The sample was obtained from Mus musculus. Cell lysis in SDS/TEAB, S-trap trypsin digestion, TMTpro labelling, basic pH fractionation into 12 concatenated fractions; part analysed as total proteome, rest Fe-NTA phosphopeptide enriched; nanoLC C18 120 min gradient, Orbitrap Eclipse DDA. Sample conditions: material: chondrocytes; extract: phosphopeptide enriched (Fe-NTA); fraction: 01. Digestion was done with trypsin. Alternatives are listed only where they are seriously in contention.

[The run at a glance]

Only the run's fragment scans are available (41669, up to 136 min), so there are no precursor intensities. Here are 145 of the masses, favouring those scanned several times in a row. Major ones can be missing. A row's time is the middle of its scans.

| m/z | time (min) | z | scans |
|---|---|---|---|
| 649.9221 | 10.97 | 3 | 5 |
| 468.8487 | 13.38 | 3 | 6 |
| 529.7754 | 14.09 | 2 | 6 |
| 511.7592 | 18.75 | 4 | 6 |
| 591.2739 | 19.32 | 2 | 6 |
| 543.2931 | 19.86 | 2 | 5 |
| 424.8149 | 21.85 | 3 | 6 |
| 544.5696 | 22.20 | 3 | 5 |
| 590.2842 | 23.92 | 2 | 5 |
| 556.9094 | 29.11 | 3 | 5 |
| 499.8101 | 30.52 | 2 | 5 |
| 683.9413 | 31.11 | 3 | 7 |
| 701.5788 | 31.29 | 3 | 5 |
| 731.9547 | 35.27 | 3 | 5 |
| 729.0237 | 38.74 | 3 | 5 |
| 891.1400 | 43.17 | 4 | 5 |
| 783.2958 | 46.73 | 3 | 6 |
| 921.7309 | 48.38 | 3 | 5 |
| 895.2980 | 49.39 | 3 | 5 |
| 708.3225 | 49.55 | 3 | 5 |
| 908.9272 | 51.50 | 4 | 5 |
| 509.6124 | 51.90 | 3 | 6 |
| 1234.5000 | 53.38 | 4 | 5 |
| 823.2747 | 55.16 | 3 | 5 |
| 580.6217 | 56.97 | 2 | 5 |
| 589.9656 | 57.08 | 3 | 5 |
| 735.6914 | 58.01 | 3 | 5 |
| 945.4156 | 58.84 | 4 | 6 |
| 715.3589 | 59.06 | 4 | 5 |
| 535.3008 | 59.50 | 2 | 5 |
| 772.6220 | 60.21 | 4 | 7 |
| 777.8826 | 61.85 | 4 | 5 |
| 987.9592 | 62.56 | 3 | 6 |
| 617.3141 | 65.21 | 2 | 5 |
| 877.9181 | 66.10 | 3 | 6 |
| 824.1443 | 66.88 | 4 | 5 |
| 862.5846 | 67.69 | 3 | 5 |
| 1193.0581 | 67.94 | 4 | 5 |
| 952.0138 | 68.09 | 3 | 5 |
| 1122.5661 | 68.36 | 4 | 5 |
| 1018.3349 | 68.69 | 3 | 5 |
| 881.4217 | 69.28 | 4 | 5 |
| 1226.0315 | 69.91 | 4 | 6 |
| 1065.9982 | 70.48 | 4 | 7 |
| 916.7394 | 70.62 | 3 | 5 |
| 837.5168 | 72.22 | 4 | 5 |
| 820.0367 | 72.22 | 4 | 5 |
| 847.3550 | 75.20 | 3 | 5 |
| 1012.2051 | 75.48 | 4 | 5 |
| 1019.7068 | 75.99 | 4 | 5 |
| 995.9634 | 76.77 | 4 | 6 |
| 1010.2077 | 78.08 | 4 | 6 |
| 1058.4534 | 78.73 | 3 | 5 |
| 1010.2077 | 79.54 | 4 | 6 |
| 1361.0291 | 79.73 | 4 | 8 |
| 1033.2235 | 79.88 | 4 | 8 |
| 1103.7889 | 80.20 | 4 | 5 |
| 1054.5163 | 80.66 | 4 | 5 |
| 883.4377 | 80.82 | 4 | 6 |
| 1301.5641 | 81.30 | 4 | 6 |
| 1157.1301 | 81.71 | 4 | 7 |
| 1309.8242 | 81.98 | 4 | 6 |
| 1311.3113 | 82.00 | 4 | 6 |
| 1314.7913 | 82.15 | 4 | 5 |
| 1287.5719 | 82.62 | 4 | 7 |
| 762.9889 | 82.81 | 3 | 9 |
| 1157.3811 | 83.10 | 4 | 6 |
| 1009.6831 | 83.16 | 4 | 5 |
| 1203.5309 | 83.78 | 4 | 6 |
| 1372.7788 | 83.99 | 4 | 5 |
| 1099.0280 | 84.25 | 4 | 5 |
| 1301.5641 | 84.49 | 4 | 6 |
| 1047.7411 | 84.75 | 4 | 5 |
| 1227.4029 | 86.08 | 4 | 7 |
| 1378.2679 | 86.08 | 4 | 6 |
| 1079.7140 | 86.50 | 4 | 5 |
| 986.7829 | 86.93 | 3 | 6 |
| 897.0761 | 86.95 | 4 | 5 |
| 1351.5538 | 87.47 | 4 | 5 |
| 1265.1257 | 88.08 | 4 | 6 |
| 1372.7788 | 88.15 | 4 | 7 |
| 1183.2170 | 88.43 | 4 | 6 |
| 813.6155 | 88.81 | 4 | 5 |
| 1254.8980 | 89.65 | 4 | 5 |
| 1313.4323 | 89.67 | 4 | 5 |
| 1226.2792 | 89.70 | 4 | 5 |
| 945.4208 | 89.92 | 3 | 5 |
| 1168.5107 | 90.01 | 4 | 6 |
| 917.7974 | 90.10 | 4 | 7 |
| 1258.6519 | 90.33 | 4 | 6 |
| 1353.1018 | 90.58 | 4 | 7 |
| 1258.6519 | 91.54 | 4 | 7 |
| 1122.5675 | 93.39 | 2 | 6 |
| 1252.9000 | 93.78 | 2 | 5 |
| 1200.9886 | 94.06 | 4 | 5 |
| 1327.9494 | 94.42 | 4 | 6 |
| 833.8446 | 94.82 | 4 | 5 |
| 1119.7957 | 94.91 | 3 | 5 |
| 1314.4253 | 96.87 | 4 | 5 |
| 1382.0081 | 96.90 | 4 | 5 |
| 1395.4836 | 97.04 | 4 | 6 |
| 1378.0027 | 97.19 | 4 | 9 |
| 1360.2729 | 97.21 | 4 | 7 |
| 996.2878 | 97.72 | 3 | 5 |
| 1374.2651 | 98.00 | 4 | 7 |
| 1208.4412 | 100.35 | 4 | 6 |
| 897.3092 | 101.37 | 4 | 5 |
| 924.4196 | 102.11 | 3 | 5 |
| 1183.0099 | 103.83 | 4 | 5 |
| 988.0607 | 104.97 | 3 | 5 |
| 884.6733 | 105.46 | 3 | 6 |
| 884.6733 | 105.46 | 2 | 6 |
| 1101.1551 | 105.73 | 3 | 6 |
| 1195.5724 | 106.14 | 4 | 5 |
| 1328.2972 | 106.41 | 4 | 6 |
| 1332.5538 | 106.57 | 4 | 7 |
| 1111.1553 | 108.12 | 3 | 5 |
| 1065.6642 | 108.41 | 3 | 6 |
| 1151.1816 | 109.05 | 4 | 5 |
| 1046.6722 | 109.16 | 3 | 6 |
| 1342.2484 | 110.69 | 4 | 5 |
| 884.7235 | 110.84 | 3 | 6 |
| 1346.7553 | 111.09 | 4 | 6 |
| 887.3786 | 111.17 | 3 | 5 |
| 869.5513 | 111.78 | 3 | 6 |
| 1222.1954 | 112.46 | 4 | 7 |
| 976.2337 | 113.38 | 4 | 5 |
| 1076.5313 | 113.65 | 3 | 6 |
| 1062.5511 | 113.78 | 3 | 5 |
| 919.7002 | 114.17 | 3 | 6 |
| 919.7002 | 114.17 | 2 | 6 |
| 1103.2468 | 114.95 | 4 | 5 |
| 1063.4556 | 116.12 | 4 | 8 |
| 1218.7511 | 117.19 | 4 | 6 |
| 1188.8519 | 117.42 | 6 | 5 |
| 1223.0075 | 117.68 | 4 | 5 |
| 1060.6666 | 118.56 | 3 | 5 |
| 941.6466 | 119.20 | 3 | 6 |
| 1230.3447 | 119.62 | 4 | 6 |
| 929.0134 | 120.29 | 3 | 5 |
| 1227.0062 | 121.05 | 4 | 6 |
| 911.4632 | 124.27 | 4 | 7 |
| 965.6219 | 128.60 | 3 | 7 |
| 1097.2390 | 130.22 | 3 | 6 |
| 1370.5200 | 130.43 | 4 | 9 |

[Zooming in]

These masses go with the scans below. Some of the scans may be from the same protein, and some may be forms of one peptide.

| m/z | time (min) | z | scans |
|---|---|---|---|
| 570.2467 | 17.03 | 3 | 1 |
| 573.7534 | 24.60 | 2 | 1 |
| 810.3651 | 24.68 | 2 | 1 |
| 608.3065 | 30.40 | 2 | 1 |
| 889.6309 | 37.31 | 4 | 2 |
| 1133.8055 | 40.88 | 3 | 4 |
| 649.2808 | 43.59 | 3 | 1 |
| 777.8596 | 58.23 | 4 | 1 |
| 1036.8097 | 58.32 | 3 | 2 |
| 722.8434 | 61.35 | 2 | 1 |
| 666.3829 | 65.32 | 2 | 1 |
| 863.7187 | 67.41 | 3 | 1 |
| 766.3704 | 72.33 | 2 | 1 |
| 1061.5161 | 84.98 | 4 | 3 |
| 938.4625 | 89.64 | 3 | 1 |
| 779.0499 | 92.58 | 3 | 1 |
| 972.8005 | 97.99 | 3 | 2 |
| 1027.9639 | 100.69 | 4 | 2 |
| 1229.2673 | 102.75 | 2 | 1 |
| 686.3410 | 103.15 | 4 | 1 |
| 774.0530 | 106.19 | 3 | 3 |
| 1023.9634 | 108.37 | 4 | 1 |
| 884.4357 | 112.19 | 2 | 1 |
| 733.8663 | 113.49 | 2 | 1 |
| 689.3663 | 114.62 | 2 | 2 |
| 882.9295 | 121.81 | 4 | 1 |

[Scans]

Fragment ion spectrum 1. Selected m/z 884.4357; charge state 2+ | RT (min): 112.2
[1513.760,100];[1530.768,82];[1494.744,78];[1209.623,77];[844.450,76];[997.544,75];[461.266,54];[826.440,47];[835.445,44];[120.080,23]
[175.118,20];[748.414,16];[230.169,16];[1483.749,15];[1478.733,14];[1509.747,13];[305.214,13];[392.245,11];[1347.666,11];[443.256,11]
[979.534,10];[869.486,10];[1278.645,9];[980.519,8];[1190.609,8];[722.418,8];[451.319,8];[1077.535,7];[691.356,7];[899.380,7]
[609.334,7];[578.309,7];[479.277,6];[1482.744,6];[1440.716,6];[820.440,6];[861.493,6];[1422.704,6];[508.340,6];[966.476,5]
Fragment matches: 175.118 [y1 +R]; 609.334 [y5]; 722.418 [y6 +L]; 869.486 [y7 +F]; 997.544 [y8 +Q]; 1209.623 [y10 +PD]; 392.245 [b1 +[+304.2071]-S]; 899.380 [b5]; 979.534 [y8-H2O]; 980.519 [y8-NH3]; 1278.645 [y11-H3PO4]; 461.266 [b2-H3PO4]; 835.445 [p-H3PO4 2+]; 120.080 [imm F]; 305.214 [tag ion]
What it could be: {"[+304.2071]-SS[+79.9663]PDQFLFSSLR": "99%"}
From: Ribosomal protein S6 kinase delta-1 (Rps6kc1, Q8BLK9)

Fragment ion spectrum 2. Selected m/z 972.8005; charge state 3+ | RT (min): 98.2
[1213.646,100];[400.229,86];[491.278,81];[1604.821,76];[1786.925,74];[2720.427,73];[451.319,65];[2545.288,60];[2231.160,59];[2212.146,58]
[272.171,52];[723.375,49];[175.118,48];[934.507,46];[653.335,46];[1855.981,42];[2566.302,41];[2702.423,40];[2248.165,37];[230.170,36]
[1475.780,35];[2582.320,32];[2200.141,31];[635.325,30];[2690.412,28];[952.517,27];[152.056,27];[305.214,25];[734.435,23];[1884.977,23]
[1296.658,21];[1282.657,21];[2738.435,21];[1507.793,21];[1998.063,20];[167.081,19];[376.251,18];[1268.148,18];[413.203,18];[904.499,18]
Fragment matches: 175.118 [y1 +R]; 400.229 [y3 +PQ]; 376.251 [b1 +[+304.2071]-A]; 491.278 [b2 +D]; 1213.646 [b9]; 1475.780 [b11 +YV]; 1604.821 [b12 +E]; 653.335 [y6-H3PO4]; 934.507 [y9-H3PO4]; 1786.925 [b14-H3PO4]; 413.203 [internal-PSLD]; 305.214 [tag ion]
What it could be: {"[+304.2071]-ADGPRPSLDYVELS[+79.9663]PLAPSS[+79.9663]PQR": "80%", "[+304.2071]-ADGPRPSLDYVELS[+79.9663]PLAPS[+79.9663]SPQR": "10%"}
Same sequence; the site is what is uncertain.
From: TRIO and F-actin-binding protein (Triobp, Q99KW3)

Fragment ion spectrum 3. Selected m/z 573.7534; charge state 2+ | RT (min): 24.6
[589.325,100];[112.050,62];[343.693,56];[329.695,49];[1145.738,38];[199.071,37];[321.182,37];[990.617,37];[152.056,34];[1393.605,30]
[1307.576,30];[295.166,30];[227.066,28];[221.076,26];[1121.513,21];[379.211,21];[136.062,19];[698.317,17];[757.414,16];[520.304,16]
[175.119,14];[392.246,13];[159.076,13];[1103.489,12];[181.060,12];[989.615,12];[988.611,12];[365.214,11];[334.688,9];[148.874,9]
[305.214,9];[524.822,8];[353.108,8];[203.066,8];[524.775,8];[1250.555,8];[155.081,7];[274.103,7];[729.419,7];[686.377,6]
Fragment matches: 221.076 [y2 +SD]; 392.246 [b1 +[+304.2071]-S]; 520.304 [b2 +Q]; 203.066 [y2-H2O]; 274.103 [y3-H2O]; 589.325 [b3-H3PO4]; 686.377 [b4-H3PO4]; 757.414 [b5-H3PO4]; 524.775 [p-H3PO4 2+]; 305.214 [tag ion]
What it could be: {"[+304.2071]-SQS[+79.9663]PAASD": "99%"}
From: BAG family molecular chaperone regulator 3 (Bag3, Q9JLV1)

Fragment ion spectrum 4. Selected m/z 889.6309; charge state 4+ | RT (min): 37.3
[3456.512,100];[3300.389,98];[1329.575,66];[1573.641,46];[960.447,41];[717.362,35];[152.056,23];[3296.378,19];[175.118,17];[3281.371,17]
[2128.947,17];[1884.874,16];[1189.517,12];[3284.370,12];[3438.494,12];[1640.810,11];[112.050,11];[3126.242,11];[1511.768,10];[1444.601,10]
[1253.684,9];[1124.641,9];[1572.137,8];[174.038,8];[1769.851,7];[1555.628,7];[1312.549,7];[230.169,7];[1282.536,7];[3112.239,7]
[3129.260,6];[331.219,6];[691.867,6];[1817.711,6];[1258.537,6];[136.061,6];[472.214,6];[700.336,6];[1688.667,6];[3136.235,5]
Fragment matches: 175.118 [y1 +R]; 331.219 [y2 +R]; 717.362 [y5 +QEE]; 960.447 [y7 +QD]; 1189.517 [y10 +GGD]; 1124.641 [b4]; 1253.684 [b5 +E]; 691.867 [b6 2+ +E]; 1511.768 [b7 +E]; 1640.810 [b8 +E]; 1769.851 [b9 +E]; 1884.874 [b10 +D]; 2128.947 [b12 +ED]; 700.336 [y5-NH3]; 472.214 [y7-NH3 2+]; 1258.537 [y11-H3PO4]; 1329.575 [y12-H3PO4]; 1444.601 [y13-H3PO4]; 1573.641 [y14-H3PO4]; 1688.667 [y15-H3PO4]; 1817.711 [y16-H3PO4]
What it could be: {"[+304.2071]-EK[+304.2071]EEEEEEEDEDAS[+79.9663]GGDQDQEERR": "99%"}
From: Double-strand-break repair protein rad21 homolog (Rad21, Q61550)

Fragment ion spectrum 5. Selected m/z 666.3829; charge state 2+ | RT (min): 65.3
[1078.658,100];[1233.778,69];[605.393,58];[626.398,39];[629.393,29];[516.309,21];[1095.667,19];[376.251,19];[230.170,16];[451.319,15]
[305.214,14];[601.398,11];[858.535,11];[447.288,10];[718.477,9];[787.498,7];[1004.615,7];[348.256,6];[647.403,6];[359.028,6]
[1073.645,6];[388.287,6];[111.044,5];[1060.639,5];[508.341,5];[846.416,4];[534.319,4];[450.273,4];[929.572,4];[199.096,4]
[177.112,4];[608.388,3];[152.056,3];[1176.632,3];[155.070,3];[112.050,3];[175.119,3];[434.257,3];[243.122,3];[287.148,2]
Fragment matches: 451.319 [y1 +K[+304.2071]]; 508.341 [y2 +G]; 605.393 [y3 +P]; 718.477 [y4 +L]; 376.251 [b1 +[+304.2071]-A]; 447.288 [b2 +A]; 787.498 [y5-H3PO4]; 858.535 [y6-H3PO4]; 516.309 [b3-H3PO4]; 629.393 [b4-H3PO4]; 348.256 [a1]; 305.214 [tag ion]
What it could be: {"[+304.2071]-AAS[+79.9663]LPGK[+304.2071]": "95%"}
From: Transmembrane protein 131 (Tmem131, O70472) (or a close relative)

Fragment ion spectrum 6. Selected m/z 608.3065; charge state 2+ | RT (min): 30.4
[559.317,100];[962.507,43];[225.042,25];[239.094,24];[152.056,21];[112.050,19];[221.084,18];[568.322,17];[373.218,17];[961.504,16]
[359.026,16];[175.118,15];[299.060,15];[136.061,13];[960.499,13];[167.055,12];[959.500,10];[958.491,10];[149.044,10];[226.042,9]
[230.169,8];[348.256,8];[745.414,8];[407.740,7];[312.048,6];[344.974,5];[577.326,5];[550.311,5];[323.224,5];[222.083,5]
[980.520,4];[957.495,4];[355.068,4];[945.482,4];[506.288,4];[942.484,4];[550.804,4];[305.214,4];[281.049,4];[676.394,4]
Fragment matches: 175.118 [y1 +R]; 373.218 [y3 +PT]; 506.288 [b2 +[+304.2071]-SN]; 577.326 [b3 +A]; 676.394 [b4 +V]; 745.414 [b5-H3PO4]; 559.317 [p-H3PO4 2+]; 305.214 [tag ion]
What it could be: {"[+304.2071]-SNAVS[+79.9663]PTR": "99%"}
From: La-related protein 4 (Larp4, Q8BWW4)

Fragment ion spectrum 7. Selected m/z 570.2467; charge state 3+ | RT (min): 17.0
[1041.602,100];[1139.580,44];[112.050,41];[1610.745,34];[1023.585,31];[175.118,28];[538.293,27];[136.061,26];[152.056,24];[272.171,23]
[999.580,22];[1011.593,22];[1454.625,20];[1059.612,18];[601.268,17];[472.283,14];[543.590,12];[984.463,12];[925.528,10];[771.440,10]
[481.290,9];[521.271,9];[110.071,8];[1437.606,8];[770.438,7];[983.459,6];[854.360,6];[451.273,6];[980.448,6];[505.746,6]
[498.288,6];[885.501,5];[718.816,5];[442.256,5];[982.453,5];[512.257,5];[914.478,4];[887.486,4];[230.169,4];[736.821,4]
Fragment matches: 175.118 [y1 +R]; 601.268 [y5]; 505.746 [b6-H3PO4 2+]; 718.816 [b10-H3PO4 2+]; 110.071 [imm H]
What it could be: {"[+304.2071]-S[+79.9663]RSYDDHSSDR": "35%", "[+304.2071]-SRS[+79.9663]YDDHSSDR": "20%"}
Same sequence; the site is what is uncertain.
From: a variant or close relative of Secretory carrier-associated membrane protein (Gm45927, B2M0S2), if the peptide is right

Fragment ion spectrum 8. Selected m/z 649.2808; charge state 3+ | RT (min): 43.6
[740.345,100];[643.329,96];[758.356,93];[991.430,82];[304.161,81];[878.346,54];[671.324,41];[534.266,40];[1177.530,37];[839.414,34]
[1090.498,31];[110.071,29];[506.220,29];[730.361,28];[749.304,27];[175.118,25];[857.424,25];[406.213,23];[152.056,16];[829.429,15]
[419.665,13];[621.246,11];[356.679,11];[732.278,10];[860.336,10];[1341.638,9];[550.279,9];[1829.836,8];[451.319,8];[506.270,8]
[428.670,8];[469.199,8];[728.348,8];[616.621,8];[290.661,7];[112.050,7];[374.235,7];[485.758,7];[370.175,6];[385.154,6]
Fragment matches: 175.118 [y1 +R]; 304.161 [y2 +E]; 506.220 [y4 +SD]; 621.246 [y5 +D]; 749.304 [y6 +Q]; 878.346 [y7 +E]; 991.430 [y8 +L]; 1090.498 [y9 +V]; 1177.530 [y10 +S]; 385.154 [b3 2+ +[+304.2071]-S[+79.9663]C[+57.0215]H]; 428.670 [b4 2+ +S]; 732.278 [y6-NH3]; 860.336 [y7-H2O]; 534.266 [b2-H3PO4]; 671.324 [b3-H3PO4]; 758.356 [b4-H3PO4]; 419.665 [b4-H2O 2+]; 857.424 [b5-H3PO4]; 469.199 [b5-H2O 2+]; 485.758 [b6-H3PO4 2+]; 550.279 [b7-H3PO4 2+]; 616.621 [p-H3PO4 3+]; 110.071 [imm H]
What it could be: {"[+304.2071]-S[+79.9663]C[+57.0215]HSVLEQDSDER": "99%"}
From: Isoform 7 of Dystonin (Dst, Q91ZU6-8) (or a close relative)

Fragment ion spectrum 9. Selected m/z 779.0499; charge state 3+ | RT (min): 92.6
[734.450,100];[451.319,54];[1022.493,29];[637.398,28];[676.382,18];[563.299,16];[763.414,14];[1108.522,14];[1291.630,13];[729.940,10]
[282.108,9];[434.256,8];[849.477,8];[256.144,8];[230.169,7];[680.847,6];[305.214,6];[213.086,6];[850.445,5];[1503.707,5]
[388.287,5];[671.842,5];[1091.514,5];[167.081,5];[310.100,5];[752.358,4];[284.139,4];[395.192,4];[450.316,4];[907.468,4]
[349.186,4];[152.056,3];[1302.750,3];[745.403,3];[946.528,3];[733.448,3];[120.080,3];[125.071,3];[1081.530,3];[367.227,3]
Fragment matches: 451.319 [y1 +K[+304.2071]]; 637.398 [y2 +W]; 734.450 [y3 +P]; 849.477 [y4 +D]; 946.528 [y5 +P]; 434.256 [b1 +[+304.2071]-E]; 563.299 [b2 +E]; 676.382 [b3 +L]; 763.414 [b4 +S]; 850.445 [b5 +S]; 907.468 [b6 +G]; 1022.493 [b7 +D]; 745.403 [b4-H2O]; 1091.514 [b8-H2O]; 1291.630 [b10-H3PO4]; 1503.707 [b12-H3PO4]; 213.086 [internal-PD]; 256.144 [internal-PW-CO]; 284.139 [internal-PW]; 305.214 [tag ion]
What it could be: {"[+304.2071]-EELSSGDSLS[+79.9663]PDPWK[+304.2071]": "80%", "[+304.2071]-EELSSGDS[+79.9663]LSPDPWK[+304.2071]": "20%"}
Same sequence; the site is what is uncertain.
From: Afadin (Afdn, Q9QZQ1)

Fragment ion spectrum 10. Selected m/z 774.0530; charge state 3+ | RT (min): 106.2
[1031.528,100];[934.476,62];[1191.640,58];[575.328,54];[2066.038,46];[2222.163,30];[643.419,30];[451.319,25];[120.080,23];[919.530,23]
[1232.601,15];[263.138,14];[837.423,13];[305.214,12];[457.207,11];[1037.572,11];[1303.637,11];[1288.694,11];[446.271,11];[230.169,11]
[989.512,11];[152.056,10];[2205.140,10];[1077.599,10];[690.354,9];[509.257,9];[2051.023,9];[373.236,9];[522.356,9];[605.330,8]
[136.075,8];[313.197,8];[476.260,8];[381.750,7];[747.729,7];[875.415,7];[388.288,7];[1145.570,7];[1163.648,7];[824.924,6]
Fragment matches: 263.138 [y2 +PF]; 476.260 [y4 +GR]; 575.328 [y5 +V]; 690.354 [y6 +D]; 837.423 [y7 +F]; 934.476 [y8 +P]; 1031.528 [y9 +P]; 1145.570 [y10 +N]; 1232.601 [y11 +S]; 1303.637 [y12 +A]; 509.257 [b5 2+]; 643.419 [b3-H3PO4]; 919.530 [b5-H3PO4]; 1077.599 [b7-H3PO4]; 1191.640 [b8-H3PO4]; 1288.694 [b9-H3PO4]; 313.197 [internal-VGR]; 457.207 [internal-PPFD]; 120.080 [imm F]; 305.214 [tag ion]
What it could be: {"[+304.2071]-RLS[+79.9663]FEASNPPFDVGRPF": "99%"}
From: Transmembrane protein 131 (Tmem131, O70472)

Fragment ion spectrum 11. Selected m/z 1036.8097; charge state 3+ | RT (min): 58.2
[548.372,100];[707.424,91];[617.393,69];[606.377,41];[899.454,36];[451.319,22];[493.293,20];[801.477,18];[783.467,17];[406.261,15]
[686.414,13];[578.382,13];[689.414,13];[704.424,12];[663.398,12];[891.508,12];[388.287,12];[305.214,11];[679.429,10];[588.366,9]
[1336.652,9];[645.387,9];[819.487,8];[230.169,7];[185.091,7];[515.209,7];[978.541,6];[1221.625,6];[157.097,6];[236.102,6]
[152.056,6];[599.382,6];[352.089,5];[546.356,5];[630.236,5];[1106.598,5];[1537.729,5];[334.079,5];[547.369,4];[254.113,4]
Fragment matches: 451.319 [y1 +K[+304.2071]]; 548.372 [y2 +P]; 899.454 [y5 +PSS[+79.9663]]; 406.261 [b1 +[+304.2071]-T]; 493.293 [b2 +S]; 606.377 [b3 +L]; 707.424 [b4 +T]; 891.508 [b6 +PS]; 978.541 [b7 +S]; 1106.598 [b8 +Q]; 1221.625 [b9 +D]; 1336.652 [b10 +D]; 1537.729 [b12 +SN]; 617.393 [y3-H3PO4]; 704.424 [y4-H3PO4]; 801.477 [y5-H3PO4]; 588.366 [b3-H2O]; 689.414 [b4-H2O]; 578.382 [a3]; 679.429 [a4]; 157.097 [internal-PS-CO]; 185.091 [internal-PS]; 334.079 [internal-PSS[+79.9663]-H2O]; 352.089 [internal-PSS[+79.9663]]; 515.209 [internal-PSSQD]; 630.236 [internal-PSSQDD]; 305.214 [tag ion]
What it could be: {"[+304.2071]-TSLTPSSQDDSNQEDDGQPSS[+79.9663]PK[+304.2071]": "98%"}
From: Ribosomal protein S6 kinase delta-1 (Rps6kc1, Q8BLK9)

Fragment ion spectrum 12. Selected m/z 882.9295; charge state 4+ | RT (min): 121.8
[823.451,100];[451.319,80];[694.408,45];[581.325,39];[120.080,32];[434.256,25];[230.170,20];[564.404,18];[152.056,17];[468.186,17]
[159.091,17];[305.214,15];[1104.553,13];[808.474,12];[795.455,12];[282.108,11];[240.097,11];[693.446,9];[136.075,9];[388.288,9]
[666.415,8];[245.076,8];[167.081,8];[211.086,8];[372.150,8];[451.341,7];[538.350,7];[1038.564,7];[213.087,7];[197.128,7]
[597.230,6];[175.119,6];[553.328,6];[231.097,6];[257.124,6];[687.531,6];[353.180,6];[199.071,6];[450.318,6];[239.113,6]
Fragment matches: 451.319 [y1 +K[+304.2071]]; 564.404 [y2 +L]; 693.446 [y3 +E]; 808.474 [y4 +D]; 1038.564 [y6 +TE]; 434.256 [b1 +[+304.2071]-E]; 581.325 [b2 +F]; 694.408 [b3 +L]; 823.451 [b4 +E]; 1104.553 [b7-H3PO4]; 553.328 [a2]; 666.415 [a3]; 795.455 [a4]; 213.087 [internal-PD]; 231.097 [internal-ET]; 245.076 [internal-ED]; 257.124 [internal-QQ]; 372.150 [internal-DQQ]; 120.080 [imm F]; 159.091 [imm W]; 305.214 [tag ion]
What it could be: {"[+304.2071]-EFLEPDS[+79.9663]WETLDQQQLFTEDELK[+304.2071]": "75%", "[+304.2071]-EFLEPDSWET[+79.9663]LDQQQLFTEDELK[+304.2071]": "15%"}
Same sequence; the site is what is uncertain.
From: Nucleobindin-2 (Nucb2, P81117)

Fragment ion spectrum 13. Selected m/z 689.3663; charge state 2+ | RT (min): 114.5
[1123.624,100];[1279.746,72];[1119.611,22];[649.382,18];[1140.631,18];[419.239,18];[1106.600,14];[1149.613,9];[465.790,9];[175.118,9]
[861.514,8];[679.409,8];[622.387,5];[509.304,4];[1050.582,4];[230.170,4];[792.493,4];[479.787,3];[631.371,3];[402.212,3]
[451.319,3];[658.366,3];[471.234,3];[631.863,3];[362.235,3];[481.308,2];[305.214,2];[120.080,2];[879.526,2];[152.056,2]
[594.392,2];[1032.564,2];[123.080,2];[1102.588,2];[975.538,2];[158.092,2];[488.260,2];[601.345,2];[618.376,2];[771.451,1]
Fragment matches: 175.118 [y1 +R]; 419.239 [y3 +PF]; 362.235 [b1 +[+304.2071]-G]; 509.304 [b2 +F]; 622.387 [b3 +L]; 679.409 [b4 +G]; 792.493 [b5 +L]; 158.092 [y1-NH3]; 402.212 [y3-NH3]; 488.260 [y4-H3PO4]; 601.345 [y5-H3PO4]; 658.366 [y6-H3PO4]; 771.451 [y7-H3PO4]; 861.514 [b6-H3PO4]; 481.308 [a2]; 594.392 [a3]; 120.080 [imm F]; 305.214 [tag ion]
What it could be: {"[+304.2071]-GFLGLS[+79.9663]PFR": "99%"}
From: HAUS augmin-like complex, subunit 6 (Haus6, Q6NV99)

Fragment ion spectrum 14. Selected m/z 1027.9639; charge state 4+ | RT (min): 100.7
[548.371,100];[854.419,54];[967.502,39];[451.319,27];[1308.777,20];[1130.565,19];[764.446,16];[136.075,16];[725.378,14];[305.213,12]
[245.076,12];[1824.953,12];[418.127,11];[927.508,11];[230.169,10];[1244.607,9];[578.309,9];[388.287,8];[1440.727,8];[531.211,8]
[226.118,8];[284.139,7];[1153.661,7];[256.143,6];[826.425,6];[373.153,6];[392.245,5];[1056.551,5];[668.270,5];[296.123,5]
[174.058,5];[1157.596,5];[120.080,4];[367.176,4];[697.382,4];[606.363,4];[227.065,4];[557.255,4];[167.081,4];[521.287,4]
Fragment matches: 451.319 [y1 +K[+304.2071]]; 548.371 [y2 +P]; 764.446 [y4 +SE]; 927.508 [y5 +Y]; 1056.551 [y6 +E]; 1157.596 [y7 +T]; 1440.727 [y9 +PW]; 392.245 [b1 +[+304.2071]-S]; 521.287 [b2 +E]; 578.309 [b3 +G]; 725.378 [b4 +F]; 854.419 [b5 +E]; 967.502 [b6 +L]; 1130.565 [b7 +Y]; 1244.607 [b8 +N]; 697.382 [a4]; 826.425 [a5]; 226.118 [internal-PQ]; 256.143 [internal-PW-CO]; 284.139 [internal-PW]; 373.153 [internal-PQM[+15.9949]]; 120.080 [imm F]; 136.075 [imm Y]; 305.213 [tag ion]
What it could be: {"[+304.2071]-SEGFELYNNSAQN[+0.9840]GS[+79.9663]PESPQM[+15.9949]PWTEYSEPK[+304.2071]": "65%", "[+304.2071]-SEGFELYNN[+0.9840]SAQNGS[+79.9663]PESPQM[+15.9949]PWTEYSEPK[+304.2071]": "10%"}
From: Afadin (Afdn, Q9QZQ1), if the peptide is right

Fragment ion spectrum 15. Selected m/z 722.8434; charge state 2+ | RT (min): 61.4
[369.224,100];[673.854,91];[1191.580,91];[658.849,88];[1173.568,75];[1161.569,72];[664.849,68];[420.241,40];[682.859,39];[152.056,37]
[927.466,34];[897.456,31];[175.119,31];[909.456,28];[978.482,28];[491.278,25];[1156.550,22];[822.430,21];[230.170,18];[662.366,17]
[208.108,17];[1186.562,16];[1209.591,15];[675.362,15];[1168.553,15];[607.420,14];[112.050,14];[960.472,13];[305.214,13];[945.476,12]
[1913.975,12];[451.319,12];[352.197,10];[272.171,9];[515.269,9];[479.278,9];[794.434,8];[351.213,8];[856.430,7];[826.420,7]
Fragment matches: 175.119 [y1 +R]; 272.171 [y2 +P]; 369.224 [y3 +P]; 420.241 [b1 +[+304.2071]-D]; 491.278 [b2 +A]; 675.362 [b4 +PS]; 822.430 [b5 +F]; 909.456 [b6 +S]; 351.213 [y3-H2O]; 352.197 [y3-NH3]; 856.430 [y8-H3PO4]; 927.466 [y9-H3PO4]; 978.482 [b7-H3PO4]; 794.434 [a5]; 673.854 [p-H3PO4 2+]; 305.214 [tag ion]
What it could be: {"[+304.2071]-DAPSFSS[+79.9663]PPR": "98%"}
From: TRIO and F-actin-binding protein (Triobp, Q99KW3)

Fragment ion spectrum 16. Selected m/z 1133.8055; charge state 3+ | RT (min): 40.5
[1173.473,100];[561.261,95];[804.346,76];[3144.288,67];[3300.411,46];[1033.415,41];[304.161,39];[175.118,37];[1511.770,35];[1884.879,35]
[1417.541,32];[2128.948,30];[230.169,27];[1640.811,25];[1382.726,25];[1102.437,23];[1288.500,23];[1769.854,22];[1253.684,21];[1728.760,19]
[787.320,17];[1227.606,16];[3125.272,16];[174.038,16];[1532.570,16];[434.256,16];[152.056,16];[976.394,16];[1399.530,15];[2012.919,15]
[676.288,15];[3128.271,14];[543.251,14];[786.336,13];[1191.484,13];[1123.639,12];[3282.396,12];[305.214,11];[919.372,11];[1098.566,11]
Against scan 4, this peptide measures about 156.10 Da lighter. Recurring here: scan 4's b5, b7, b8, b9, b10, b12 and y1. Moved by the same mass: scan 4's y5 to 561.261 (y4 here), y7 to 804.346 (y6 here), y10 to 1033.415 (y9 here).
Fragment matches: 175.118 [y1 +R]; 304.161 [y2 +E]; 561.261 [y4 +QE]; 676.288 [y5 +D]; 804.346 [y6 +Q]; 919.372 [y7 +D]; 976.394 [y8 +G]; 1033.415 [y9 +G]; 434.256 [b1 +[+304.2071]-E]; 1253.684 [b5]; 1382.726 [b6 +E]; 1511.770 [b7 +E]; 1640.811 [b8 +E]; 1769.854 [b9 +E]; 1884.879 [b10 +D]; 2128.948 [b12 +ED]; 543.251 [y4-H2O]; 786.336 [y6-H2O]; 787.320 [y6-NH3]; 1102.437 [y10-H3PO4]; 1173.473 [y11-H3PO4]; 1288.500 [y12-H3PO4]; 1417.541 [y13-H3PO4]; 1532.570 [y14-H3PO4]; 305.214 [tag ion]
What it could be: {"[+304.2071]-EK[+304.2071]EEEEEEEDEDAS[+79.9663]GGDQDQEER": "99%"}
From: Double-strand-break repair protein rad21 homolog (Rad21, Q61550)

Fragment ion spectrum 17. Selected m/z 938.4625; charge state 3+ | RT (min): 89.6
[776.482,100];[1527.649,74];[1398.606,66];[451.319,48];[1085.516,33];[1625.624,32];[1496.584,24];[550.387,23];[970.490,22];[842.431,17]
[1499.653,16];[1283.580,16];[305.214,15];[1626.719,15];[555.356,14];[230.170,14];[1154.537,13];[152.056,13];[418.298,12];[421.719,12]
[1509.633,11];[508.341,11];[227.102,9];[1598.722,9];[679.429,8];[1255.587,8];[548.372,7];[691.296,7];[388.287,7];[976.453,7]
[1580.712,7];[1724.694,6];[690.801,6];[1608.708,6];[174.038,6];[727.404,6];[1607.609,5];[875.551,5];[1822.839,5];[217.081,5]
Fragment matches: 451.319 [y1 +K[+304.2071]]; 550.387 [y2 +V]; 679.429 [y3 +E]; 776.482 [y4 +P]; 875.551 [y5 +V]; 418.298 [b1 +[+304.2071]-L]; 555.356 [b2 +H]; 727.404 [b4 +GD]; 842.431 [b5 +D]; 421.719 [b5 2+]; 970.490 [b6 +Q]; 1085.516 [b7 +D]; 1496.584 [b10 +S[+79.9663]ED]; 1625.624 [b11 +E]; 1724.694 [b12 +V]; 1154.537 [b8-H3PO4]; 1283.580 [b9-H3PO4]; 1398.606 [b10-H3PO4]; 1527.649 [b11-H3PO4]; 1607.609 [b11-H2O]; 1626.719 [b12-H3PO4]; 227.102 [internal-PE]; 305.214 [tag ion]
What it could be: {"[+304.2071]-LHGDDQDS[+79.9663]EDEVLTVPEVK[+304.2071]": "99%"}
From: Cation-independent mannose-6-phosphate receptor (Igf2r, Q07113)

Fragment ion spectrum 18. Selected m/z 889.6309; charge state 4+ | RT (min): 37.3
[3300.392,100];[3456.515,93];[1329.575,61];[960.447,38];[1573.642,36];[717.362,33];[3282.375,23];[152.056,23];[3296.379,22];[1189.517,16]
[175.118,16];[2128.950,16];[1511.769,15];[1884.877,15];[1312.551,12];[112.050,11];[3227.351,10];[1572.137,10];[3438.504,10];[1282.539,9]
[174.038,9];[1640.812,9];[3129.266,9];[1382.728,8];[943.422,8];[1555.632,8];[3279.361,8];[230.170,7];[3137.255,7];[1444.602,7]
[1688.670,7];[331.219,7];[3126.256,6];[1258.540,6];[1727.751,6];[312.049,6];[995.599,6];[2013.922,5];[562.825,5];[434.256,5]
The same precursor as scan 4 and at about the same time. The peaks in common include scan 4's b8, b10, b12, y1, y2, y5, y7 and y10.
Fragment matches: 175.118 [y1 +R]; 331.219 [y2 +R]; 717.362 [y5 +QEE]; 960.447 [y7 +QD]; 1189.517 [y10 +GGD]; 434.256 [b1 +[+304.2071]-E]; 995.599 [b3 +K[+304.2071]E]; 562.825 [b4 2+ +E]; 1382.728 [b6 +EE]; 1511.769 [b7 +E]; 1640.812 [b8 +E]; 1884.877 [b10 +ED]; 2013.922 [b11 +E]; 2128.950 [b12 +D]; 943.422 [y7-NH3]; 1258.540 [y11-H3PO4]; 1329.575 [y12-H3PO4]; 1444.602 [y13-H3PO4]; 1573.642 [y14-H3PO4]; 1688.670 [y15-H3PO4]
What it could be: {"[+304.2071]-EK[+304.2071]EEEEEEEDEDAS[+79.9663]GGDQDQEERR": "99%"}
From: Double-strand-break repair protein rad21 homolog (Rad21, Q61550)

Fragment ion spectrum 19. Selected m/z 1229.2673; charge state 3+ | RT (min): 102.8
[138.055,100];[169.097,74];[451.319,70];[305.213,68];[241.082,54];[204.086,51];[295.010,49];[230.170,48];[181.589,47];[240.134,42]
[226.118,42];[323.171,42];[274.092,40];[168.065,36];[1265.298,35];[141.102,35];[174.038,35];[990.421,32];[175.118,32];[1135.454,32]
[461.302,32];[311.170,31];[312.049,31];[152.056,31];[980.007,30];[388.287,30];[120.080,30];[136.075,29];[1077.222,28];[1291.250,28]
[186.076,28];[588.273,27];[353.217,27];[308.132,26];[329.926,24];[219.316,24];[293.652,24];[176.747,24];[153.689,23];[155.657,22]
Fragment matches: nothing assigned
What it could be: none found

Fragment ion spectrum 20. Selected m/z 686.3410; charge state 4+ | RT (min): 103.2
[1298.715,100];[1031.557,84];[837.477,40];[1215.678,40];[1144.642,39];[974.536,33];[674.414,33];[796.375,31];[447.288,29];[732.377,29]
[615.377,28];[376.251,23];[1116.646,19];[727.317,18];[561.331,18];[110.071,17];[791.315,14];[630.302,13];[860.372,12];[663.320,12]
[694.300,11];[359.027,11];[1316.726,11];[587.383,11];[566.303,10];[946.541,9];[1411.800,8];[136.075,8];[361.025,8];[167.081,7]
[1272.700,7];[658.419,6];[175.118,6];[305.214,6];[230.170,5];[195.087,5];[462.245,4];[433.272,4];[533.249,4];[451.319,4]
Fragment matches: 175.118 [y1 +R]; 694.300 [y5]; 433.272 [b1 +[+304.2071]-Q]; 561.331 [b3 +GA]; 674.414 [b4 +I]; 837.477 [b5 +Y]; 974.536 [b6 +H]; 1031.557 [b7 +G]; 1144.642 [b8 +L]; 1215.678 [b9 +A]; 1316.726 [b10 +T]; 533.249 [y4-CH4SO]; 630.302 [y5-CH4SO]; 860.372 [y7-H3PO4]; 1298.715 [b10-H2O]; 1411.800 [b11-H2O]; 946.541 [a6]; 1116.646 [a8]; 195.087 [internal-HG]; 110.071 [imm H]; 136.075 [imm Y]; 305.214 [tag ion]
What it could be: {"[+304.2071]-QGAIYHGLATLLNQPS[+79.9663]PM[+15.9949]M[+15.9949]QR": "99%"}
From: Afadin (Afdn, Q9QZQ1)

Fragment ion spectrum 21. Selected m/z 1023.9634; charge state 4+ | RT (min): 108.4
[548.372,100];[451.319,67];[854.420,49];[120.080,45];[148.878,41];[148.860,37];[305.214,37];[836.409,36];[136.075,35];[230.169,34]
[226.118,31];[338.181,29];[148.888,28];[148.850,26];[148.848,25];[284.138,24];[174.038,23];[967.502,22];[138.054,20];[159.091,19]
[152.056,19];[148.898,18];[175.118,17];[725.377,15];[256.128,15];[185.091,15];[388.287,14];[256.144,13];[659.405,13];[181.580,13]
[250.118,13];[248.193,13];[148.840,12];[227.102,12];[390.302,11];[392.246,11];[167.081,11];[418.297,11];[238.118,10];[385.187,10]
Fragment matches: 451.319 [y1 +K[+304.2071]]; 548.372 [y2 +P]; 392.246 [b1 +[+304.2071]-S]; 725.377 [b4 +EGF]; 854.420 [b5 +E]; 967.502 [b6 +L]; 659.405 [y3-H2O]; 836.409 [b5-H2O]; 167.081 [internal-SP-H2O]; 185.091 [internal-SP]; 226.118 [internal-PQ]; 227.102 [internal-PE]; 256.144 [internal-PW-CO]; 284.138 [internal-PW]; 385.187 [internal-PWT]; 120.080 [imm F]; 136.075 [imm Y]; 159.091 [imm W]; 305.214 [tag ion]
What it could be: {"[+304.2071]-SEGFELY[+79.9663]NNSAQN[+0.9840]GSPESPQMPWTEYSEPK[+304.2071]": "35%", "[+304.2071]-SEGFELY[+79.9663]NN[+0.9840]SAQNGSPESPQMPWTEYSEPK[+304.2071]": "5%", "[+304.2071]-SEGFELY[+79.9663]N[+0.9840]NSAQNGSPESPQMPWTEYSEPK[+304.2071]": "5%"}
From: Afadin (Afdn, Q9QZQ1), if the peptide is right

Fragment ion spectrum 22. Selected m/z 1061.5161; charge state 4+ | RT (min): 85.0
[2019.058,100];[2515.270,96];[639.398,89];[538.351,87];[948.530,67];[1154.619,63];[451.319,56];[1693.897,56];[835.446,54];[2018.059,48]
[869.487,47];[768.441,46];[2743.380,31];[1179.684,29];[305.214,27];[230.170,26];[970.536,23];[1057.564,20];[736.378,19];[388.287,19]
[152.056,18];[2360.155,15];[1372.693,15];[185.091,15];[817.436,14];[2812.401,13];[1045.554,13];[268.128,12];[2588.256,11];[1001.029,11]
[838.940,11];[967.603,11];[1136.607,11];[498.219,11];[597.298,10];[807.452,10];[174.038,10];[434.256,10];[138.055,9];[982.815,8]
Fragment matches: 451.319 [y1 +K[+304.2071]]; 538.351 [y2 +S]; 639.398 [y3 +T]; 768.441 [y4 +E]; 869.487 [y5 +T]; 970.536 [y6 +T]; 1057.564 [y7 +S]; 1154.619 [y8 +P]; 967.603 [b3 +[+304.2071]-TEK[+304.2071]]; 1179.684 [b5 +PD]; 1693.897 [b9]; 2019.058 [b12 +PID]; 1045.554 [b13 2+ +A]; 1136.607 [y8-H2O]; 838.940 [b9-NH3 2+]; 1001.029 [b12-H2O 2+]; 1372.693 [b19-H3PO4 2+]; 185.091 [internal-PS]; 305.214 [tag ion]
What it could be: {"[+304.2071]-TEK[+304.2071]PDQDRDPIDALS[+79.9663]EDLDSC[+57.0215]PSTTETSK[+304.2071]": "80%", "[+304.2071]-TEK[+304.2071]PDQDRDPIDALSEDLDS[+79.9663]C[+57.0215]PSTTETSK[+304.2071]": "15%"}
Same sequence; the site is what is uncertain.
From: Calpastatin (Cast, P51125)

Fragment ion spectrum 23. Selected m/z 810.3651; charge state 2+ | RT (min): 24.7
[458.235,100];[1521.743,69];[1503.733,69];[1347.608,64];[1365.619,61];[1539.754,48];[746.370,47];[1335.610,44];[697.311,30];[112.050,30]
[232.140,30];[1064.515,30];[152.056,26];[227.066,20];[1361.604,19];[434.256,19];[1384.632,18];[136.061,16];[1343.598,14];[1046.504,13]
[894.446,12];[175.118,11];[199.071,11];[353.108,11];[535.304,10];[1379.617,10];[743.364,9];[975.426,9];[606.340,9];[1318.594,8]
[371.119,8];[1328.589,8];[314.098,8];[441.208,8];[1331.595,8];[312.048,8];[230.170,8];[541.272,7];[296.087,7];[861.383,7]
Fragment matches: 175.118 [y1 +R]; 232.140 [y2 +G]; 458.235 [y4 +PE]; 434.256 [b1 +[+304.2071]-E]; 535.304 [b2 +T]; 606.340 [b3 +A]; 894.446 [b7]; 441.208 [y4-NH3]; 541.272 [y5-H3PO4]; 1064.515 [b9-H3PO4]
What it could be: {"[+304.2071]-ETAGSSGST[+79.9663]PEGR": "95%"}
From: Spermatogenesis-defective protein 39 homolog (Vipas39, Q8BGQ1)

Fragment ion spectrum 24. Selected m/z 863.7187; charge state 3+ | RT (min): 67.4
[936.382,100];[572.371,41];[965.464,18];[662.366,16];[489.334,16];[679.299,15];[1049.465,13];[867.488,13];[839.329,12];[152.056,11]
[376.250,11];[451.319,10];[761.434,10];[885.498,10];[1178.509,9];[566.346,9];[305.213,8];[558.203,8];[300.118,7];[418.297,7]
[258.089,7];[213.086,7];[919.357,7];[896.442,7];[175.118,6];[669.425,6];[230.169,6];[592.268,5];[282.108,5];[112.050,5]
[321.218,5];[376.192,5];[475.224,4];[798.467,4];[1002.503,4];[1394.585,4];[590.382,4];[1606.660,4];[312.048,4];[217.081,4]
Fragment matches: 175.118 [y1 +R]; 376.192 [y3 +NS]; 592.268 [y5 +SE]; 679.299 [y6 +S]; 839.329 [y7 +C[+57.0215]]; 936.382 [y8 +P]; 1049.465 [y9 +L]; 1178.509 [y10 +E]; 1394.585 [y12 +SE]; 1606.660 [y14 +PD]; 376.250 [b1 +[+304.2071]-A]; 489.334 [b2 +L]; 896.442 [b5 +T[+79.9663]PE]; 919.357 [y8-NH3]; 572.371 [b3-H3PO4]; 669.425 [b4-H3PO4]; 798.467 [b5-H3PO4]; 885.498 [b6-H3PO4]; 965.464 [b6-H2O]; 213.086 [internal-PD]; 217.081 [internal-ES]; 258.089 [internal-PC[+57.0215]]; 282.108 [internal-SPD-H2O]; 300.118 [internal-SPD]; 558.203 [internal-PDSEE]; 305.213 [tag ion]
What it could be: {"[+304.2071]-ALT[+79.9663]PESPDSEELPC[+57.0215]SSENSR": "99%"}
From: Transcription factor E4F1 (E4f1, Q8CCE9)

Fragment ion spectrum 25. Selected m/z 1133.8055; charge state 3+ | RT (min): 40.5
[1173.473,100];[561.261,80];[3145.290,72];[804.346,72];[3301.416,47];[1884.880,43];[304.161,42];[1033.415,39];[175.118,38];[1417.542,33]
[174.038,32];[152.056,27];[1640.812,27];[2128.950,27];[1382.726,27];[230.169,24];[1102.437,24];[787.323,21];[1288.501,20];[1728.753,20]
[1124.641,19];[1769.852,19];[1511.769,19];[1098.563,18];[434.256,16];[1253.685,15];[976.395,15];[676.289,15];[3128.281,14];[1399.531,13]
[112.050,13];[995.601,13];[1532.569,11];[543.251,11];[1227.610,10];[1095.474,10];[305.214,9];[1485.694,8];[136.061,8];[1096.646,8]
Same precursor as scan 16 and at about the same time. Recurring here: that scan's b12, y1, y2, y4, y5, y6, y8 and y9.
Fragment matches: 175.118 [y1 +R]; 304.161 [y2 +E]; 561.261 [y4 +QE]; 676.289 [y5 +D]; 804.346 [y6 +Q]; 976.395 [y8 +GD]; 1033.415 [y9 +G]; 434.256 [b1 +[+304.2071]-E]; 995.601 [b3 +K[+304.2071]E]; 1124.641 [b4 +E]; 1253.685 [b5 +E]; 1382.726 [b6 +E]; 1511.769 [b7 +E]; 1640.812 [b8 +E]; 1769.852 [b9 +E]; 1884.880 [b10 +D]; 2128.950 [b12 +ED]; 543.251 [y4-H2O]; 787.323 [y6-NH3]; 1102.437 [y10-H3PO4]; 1173.473 [y11-H3PO4]; 1288.501 [y12-H3PO4]; 1417.542 [y13-H3PO4]; 1532.569 [y14-H3PO4]; 1096.646 [a4]; 305.214 [tag ion]
What it could be: {"[+304.2071]-EK[+304.2071]EEEEEEEDEDAS[+79.9663]GGDQDQEER": "99%"}
From: Double-strand-break repair protein rad21 homolog (Rad21, Q61550)

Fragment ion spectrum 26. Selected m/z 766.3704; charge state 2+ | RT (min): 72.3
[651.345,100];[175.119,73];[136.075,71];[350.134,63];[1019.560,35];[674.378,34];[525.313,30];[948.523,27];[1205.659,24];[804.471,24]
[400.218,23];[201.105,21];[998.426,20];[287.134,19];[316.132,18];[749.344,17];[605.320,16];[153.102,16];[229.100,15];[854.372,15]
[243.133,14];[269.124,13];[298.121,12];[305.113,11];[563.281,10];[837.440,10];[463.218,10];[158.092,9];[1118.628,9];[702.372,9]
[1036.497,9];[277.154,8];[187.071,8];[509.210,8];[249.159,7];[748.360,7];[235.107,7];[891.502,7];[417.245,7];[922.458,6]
Fragment matches: 175.119 [y1 +R]; 417.245 [y3 +LE]; 702.372 [y6 +SPT]; 158.092 [y1-NH3]; 287.134 [y2-NH3]; 400.218 [y3-NH3]
What it could be: {"[+304.2071]-SS[+79.9663]PSSSPTLER": "40%", "[+304.2071]-S[+79.9663]SPSSSPTLER": "20%", "[+304.2071]-SSPSS[+79.9663]SPTLER": "10%", "[+304.2071]-SSPS[+79.9663]SSPTLER": "10%"}
Same sequence; the site is what is uncertain.
From: Protocadherin 18 (Pcdh18, Q8VHR0)

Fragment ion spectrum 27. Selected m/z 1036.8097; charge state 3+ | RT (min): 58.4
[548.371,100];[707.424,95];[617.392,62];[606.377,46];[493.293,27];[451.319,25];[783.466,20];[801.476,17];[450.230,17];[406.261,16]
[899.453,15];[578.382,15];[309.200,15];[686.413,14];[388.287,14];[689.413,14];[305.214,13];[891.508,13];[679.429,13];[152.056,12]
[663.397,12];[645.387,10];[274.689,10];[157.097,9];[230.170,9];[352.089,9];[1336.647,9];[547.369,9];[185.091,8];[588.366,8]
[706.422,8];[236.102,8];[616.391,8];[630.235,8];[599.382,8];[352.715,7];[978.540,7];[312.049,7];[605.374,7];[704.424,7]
Same precursor as scan 11 and at about the same time. Shared peaks include scan 11's b3, b4, b6, b7, b10, y1, y2 and y5.
Fragment matches: 451.319 [y1 +K[+304.2071]]; 548.371 [y2 +P]; 274.689 [y2 2+]; 899.453 [y5 +PSS[+79.9663]]; 450.230 [y5 2+]; 406.261 [b1 +[+304.2071]-T]; 493.293 [b2 +S]; 606.377 [b3 +L]; 707.424 [b4 +T]; 891.508 [b6 +PS]; 978.540 [b7 +S]; 1336.647 [b10 +QDD]; 617.392 [y3-H3PO4]; 309.200 [y3-H3PO4 2+]; 704.424 [y4-H3PO4]; 352.715 [y4-H3PO4 2+]; 801.476 [y5-H3PO4]; 588.366 [b3-H2O]; 689.413 [b4-H2O]; 578.382 [a3]; 679.429 [a4]; 157.097 [internal-PS-CO]; 185.091 [internal-PS]; 352.089 [internal-PSS[+79.9663]]; 630.235 [internal-PSSQDD]; 305.214 [tag ion]
What it could be: {"[+304.2071]-TSLTPSSQDDSNQEDDGQPSS[+79.9663]PK[+304.2071]": "99%"}
From: Ribosomal protein S6 kinase delta-1 (Rps6kc1, Q8BLK9)

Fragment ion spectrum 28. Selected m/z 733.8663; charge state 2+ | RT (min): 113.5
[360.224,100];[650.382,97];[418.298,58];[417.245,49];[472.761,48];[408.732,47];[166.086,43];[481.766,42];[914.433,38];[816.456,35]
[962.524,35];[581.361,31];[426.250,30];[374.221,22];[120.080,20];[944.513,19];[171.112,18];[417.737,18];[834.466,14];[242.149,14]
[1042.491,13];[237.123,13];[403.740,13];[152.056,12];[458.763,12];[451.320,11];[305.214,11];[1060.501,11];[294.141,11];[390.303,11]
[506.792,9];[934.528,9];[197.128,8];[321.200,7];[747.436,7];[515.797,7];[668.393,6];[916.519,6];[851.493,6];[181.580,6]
Fragment matches: 166.086 [y1 +F]; 237.123 [y2 +A]; 294.141 [y3 +G]; 418.298 [b1 +[+304.2071]-L]; 581.361 [b2 +Y]; 1060.501 [b6]; 650.382 [b3-H3PO4]; 747.436 [b4-H3PO4]; 834.466 [b5-H3PO4]; 914.433 [b5-H2O]; 962.524 [b6-H3PO4]; 1042.491 [b6-H2O]; 390.303 [a1]; 171.112 [internal-IG]; 242.149 [internal-QI]; 120.080 [imm F]; 305.214 [tag ion]
What it could be: {"[+304.2071]-LYS[+79.9663]PSQIGAF": "99%"}
From: Stress-70 protein, mitochondrial (Hspa9, P38647)

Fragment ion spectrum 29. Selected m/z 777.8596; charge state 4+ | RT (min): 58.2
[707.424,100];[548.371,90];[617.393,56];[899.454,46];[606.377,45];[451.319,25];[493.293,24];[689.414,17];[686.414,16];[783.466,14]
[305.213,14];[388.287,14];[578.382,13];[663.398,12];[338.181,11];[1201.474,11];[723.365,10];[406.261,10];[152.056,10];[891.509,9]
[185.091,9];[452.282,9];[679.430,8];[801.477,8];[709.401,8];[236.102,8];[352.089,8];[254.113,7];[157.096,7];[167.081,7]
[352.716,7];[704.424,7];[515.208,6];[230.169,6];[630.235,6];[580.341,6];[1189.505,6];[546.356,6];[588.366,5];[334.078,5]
The same neutral mass as scan 11, at another charge and at about the same time. Recurring here: that scan's b1, b2, b3, b4, b6, y1, y2 and y5.
Fragment matches: 451.319 [y1 +K[+304.2071]]; 548.371 [y2 +P]; 899.454 [y5 +PSS[+79.9663]]; 406.261 [b1 +[+304.2071]-T]; 493.293 [b2 +S]; 606.377 [b3 +L]; 707.424 [b4 +T]; 891.509 [b6 +PS]; 617.393 [y3-H3PO4]; 704.424 [y4-H3PO4]; 352.716 [y4-H3PO4 2+]; 801.477 [y5-H3PO4]; 588.366 [b3-H2O]; 689.414 [b4-H2O]; 578.382 [a3]; 679.430 [a4]; 157.096 [internal-PS-CO]; 167.081 [internal-PS-H2O]; 185.091 [internal-PS]; 334.078 [internal-PSS[+79.9663]-H2O]; 352.089 [internal-PSS[+79.9663]]; 515.208 [internal-PSSQD]; 630.235 [internal-PSSQDD]; 305.213 [tag ion]
What it could be: {"[+304.2071]-TSLTPSSQDDSNQEDDGQPSS[+79.9663]PK[+304.2071]": "90%"}
From: Ribosomal protein S6 kinase delta-1 (Rps6kc1, Q8BLK9)

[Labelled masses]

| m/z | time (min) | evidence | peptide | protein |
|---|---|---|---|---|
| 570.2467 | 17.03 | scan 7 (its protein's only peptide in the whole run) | [+304.2071]-S[+79.9663]RSYDDHSSDR (only a guess) | a variant or close relative of Secretory carrier-associated membrane protein (B2M0S2), if the peptide is right (rests on one peptide) |
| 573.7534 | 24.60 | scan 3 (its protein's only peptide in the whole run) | [+304.2071]-SQS[+79.9663]PAASD | Bag3 (rests on one peptide) |
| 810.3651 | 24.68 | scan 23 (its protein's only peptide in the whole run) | [+304.2071]-ETAGSSGST[+79.9663]PEGR | Vipas39 (rests on one peptide) |
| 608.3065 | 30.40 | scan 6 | [+304.2071]-SNAVS[+79.9663]PTR | Larp4 |
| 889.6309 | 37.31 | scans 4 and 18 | [+304.2071]-EK[+304.2071]EEEEEEEDEDAS[+79.9663]GGDQDQEERR | Rad21 |
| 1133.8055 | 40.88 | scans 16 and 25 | [+304.2071]-EK[+304.2071]EEEEEEEDEDAS[+79.9663]GGDQDQEER | Rad21 |
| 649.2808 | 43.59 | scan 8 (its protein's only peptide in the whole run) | [+304.2071]-S[+79.9663]C[+57.0215]HSVLEQDSDER | Dst (or a close relative) (rests on one peptide) |
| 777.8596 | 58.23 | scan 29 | [+304.2071]-TSLTPSSQDDSNQEDDGQPSS[+79.9663]PK[+304.2071] | Rps6kc1 |
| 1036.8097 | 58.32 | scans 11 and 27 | [+304.2071]-TSLTPSSQDDSNQEDDGQPSS[+79.9663]PK[+304.2071] | Rps6kc1 |
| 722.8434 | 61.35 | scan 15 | [+304.2071]-DAPSFSS[+79.9663]PPR | Triobp |
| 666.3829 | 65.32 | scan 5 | [+304.2071]-AAS[+79.9663]LPGK[+304.2071] | Tmem131 (or a close relative) |
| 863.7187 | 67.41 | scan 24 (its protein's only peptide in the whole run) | [+304.2071]-ALT[+79.9663]PESPDSEELPC[+57.0215]SSENSR | E4f1 (rests on one peptide) |
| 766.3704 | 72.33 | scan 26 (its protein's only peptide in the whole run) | [+304.2071]-SS[+79.9663]PSSSPTLER (site uncertain) | Pcdh18 (rests on one peptide) |
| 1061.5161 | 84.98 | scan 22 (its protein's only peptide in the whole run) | [+304.2071]-TEK[+304.2071]PDQDRDPIDALS[+79.9663]EDLDSC[+57.0215]PSTTETSK[+304.2071] (site uncertain) | Cast (rests on one peptide) |
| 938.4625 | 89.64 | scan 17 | [+304.2071]-LHGDDQDS[+79.9663]EDEVLTVPEVK[+304.2071] | Igf2r |
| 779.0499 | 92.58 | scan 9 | [+304.2071]-EELSSGDSLS[+79.9663]PDPWK[+304.2071] (site uncertain) | Afdn |
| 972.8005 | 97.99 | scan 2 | [+304.2071]-ADGPRPSLDYVELS[+79.9663]PLAPSS[+79.9663]PQR (site uncertain) | Triobp |
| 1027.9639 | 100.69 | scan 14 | [+304.2071]-SEGFELYNNSAQN[+0.9840]GS[+79.9663]PESPQM[+15.9949]PWTEYSEPK[+304.2071] (uncertain) | Afdn, if the peptide is right |
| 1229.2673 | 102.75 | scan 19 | unassigned | - |
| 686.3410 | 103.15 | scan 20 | [+304.2071]-QGAIYHGLATLLNQPS[+79.9663]PM[+15.9949]M[+15.9949]QR | Afdn |
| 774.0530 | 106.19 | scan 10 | [+304.2071]-RLS[+79.9663]FEASNPPFDVGRPF | Tmem131 |
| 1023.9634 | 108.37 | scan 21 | [+304.2071]-SEGFELY[+79.9663]NNSAQN[+0.9840]GSPESPQMPWTEYSEPK[+304.2071] (only a guess) | Afdn, if the peptide is right |
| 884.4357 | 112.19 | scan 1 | [+304.2071]-SS[+79.9663]PDQFLFSSLR | Rps6kc1 |
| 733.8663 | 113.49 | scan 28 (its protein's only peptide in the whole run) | [+304.2071]-LYS[+79.9663]PSQIGAF | Hspa9 (rests on one peptide) |
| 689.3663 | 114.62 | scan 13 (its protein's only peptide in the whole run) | [+304.2071]-GFLGLS[+79.9663]PFR | Haus6 (rests on one peptide) |
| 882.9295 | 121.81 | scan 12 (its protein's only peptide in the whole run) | [+304.2071]-EFLEPDS[+79.9663]WETLDQQQLFTEDELK[+304.2071] (site uncertain) | Nucb2 (rests on one peptide) |

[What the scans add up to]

- Scans 1, 11, 27 and 29: 2 peptides of Ribosomal protein S6 kinase delta-1 (Rps6kc1, Q8BLK9). These scans cover residues 473-495 and 778-789 of its 1056 residues.
- Scans 2 and 15: 2 peptides of TRIO and F-actin-binding protein (Triobp, Q99KW3). These scans cover residues 835-844 and 1585-1607 of its 2014 residues.
- Scans 4, 16, 18 and 25: 2 peptides of Double-strand-break repair protein rad21 homolog (Rad21, Q61550). These scans cover residues 536-559 of its 635 residues.
- Scans 5 and 10: 2 peptides of Transmembrane protein 131 (Tmem131, O70472). These scans cover residues 1151-1167 and 1643-1649 of its 1877 residues. 1 of the peptides could also come from a close relative.
- Scans 9 and 20: 2 peptides of Afadin (Afdn, Q9QZQ1). These scans cover residues 1092-1112 and 1501-1515 of its 1820 residues. Scans 14 and 21 may belong here too.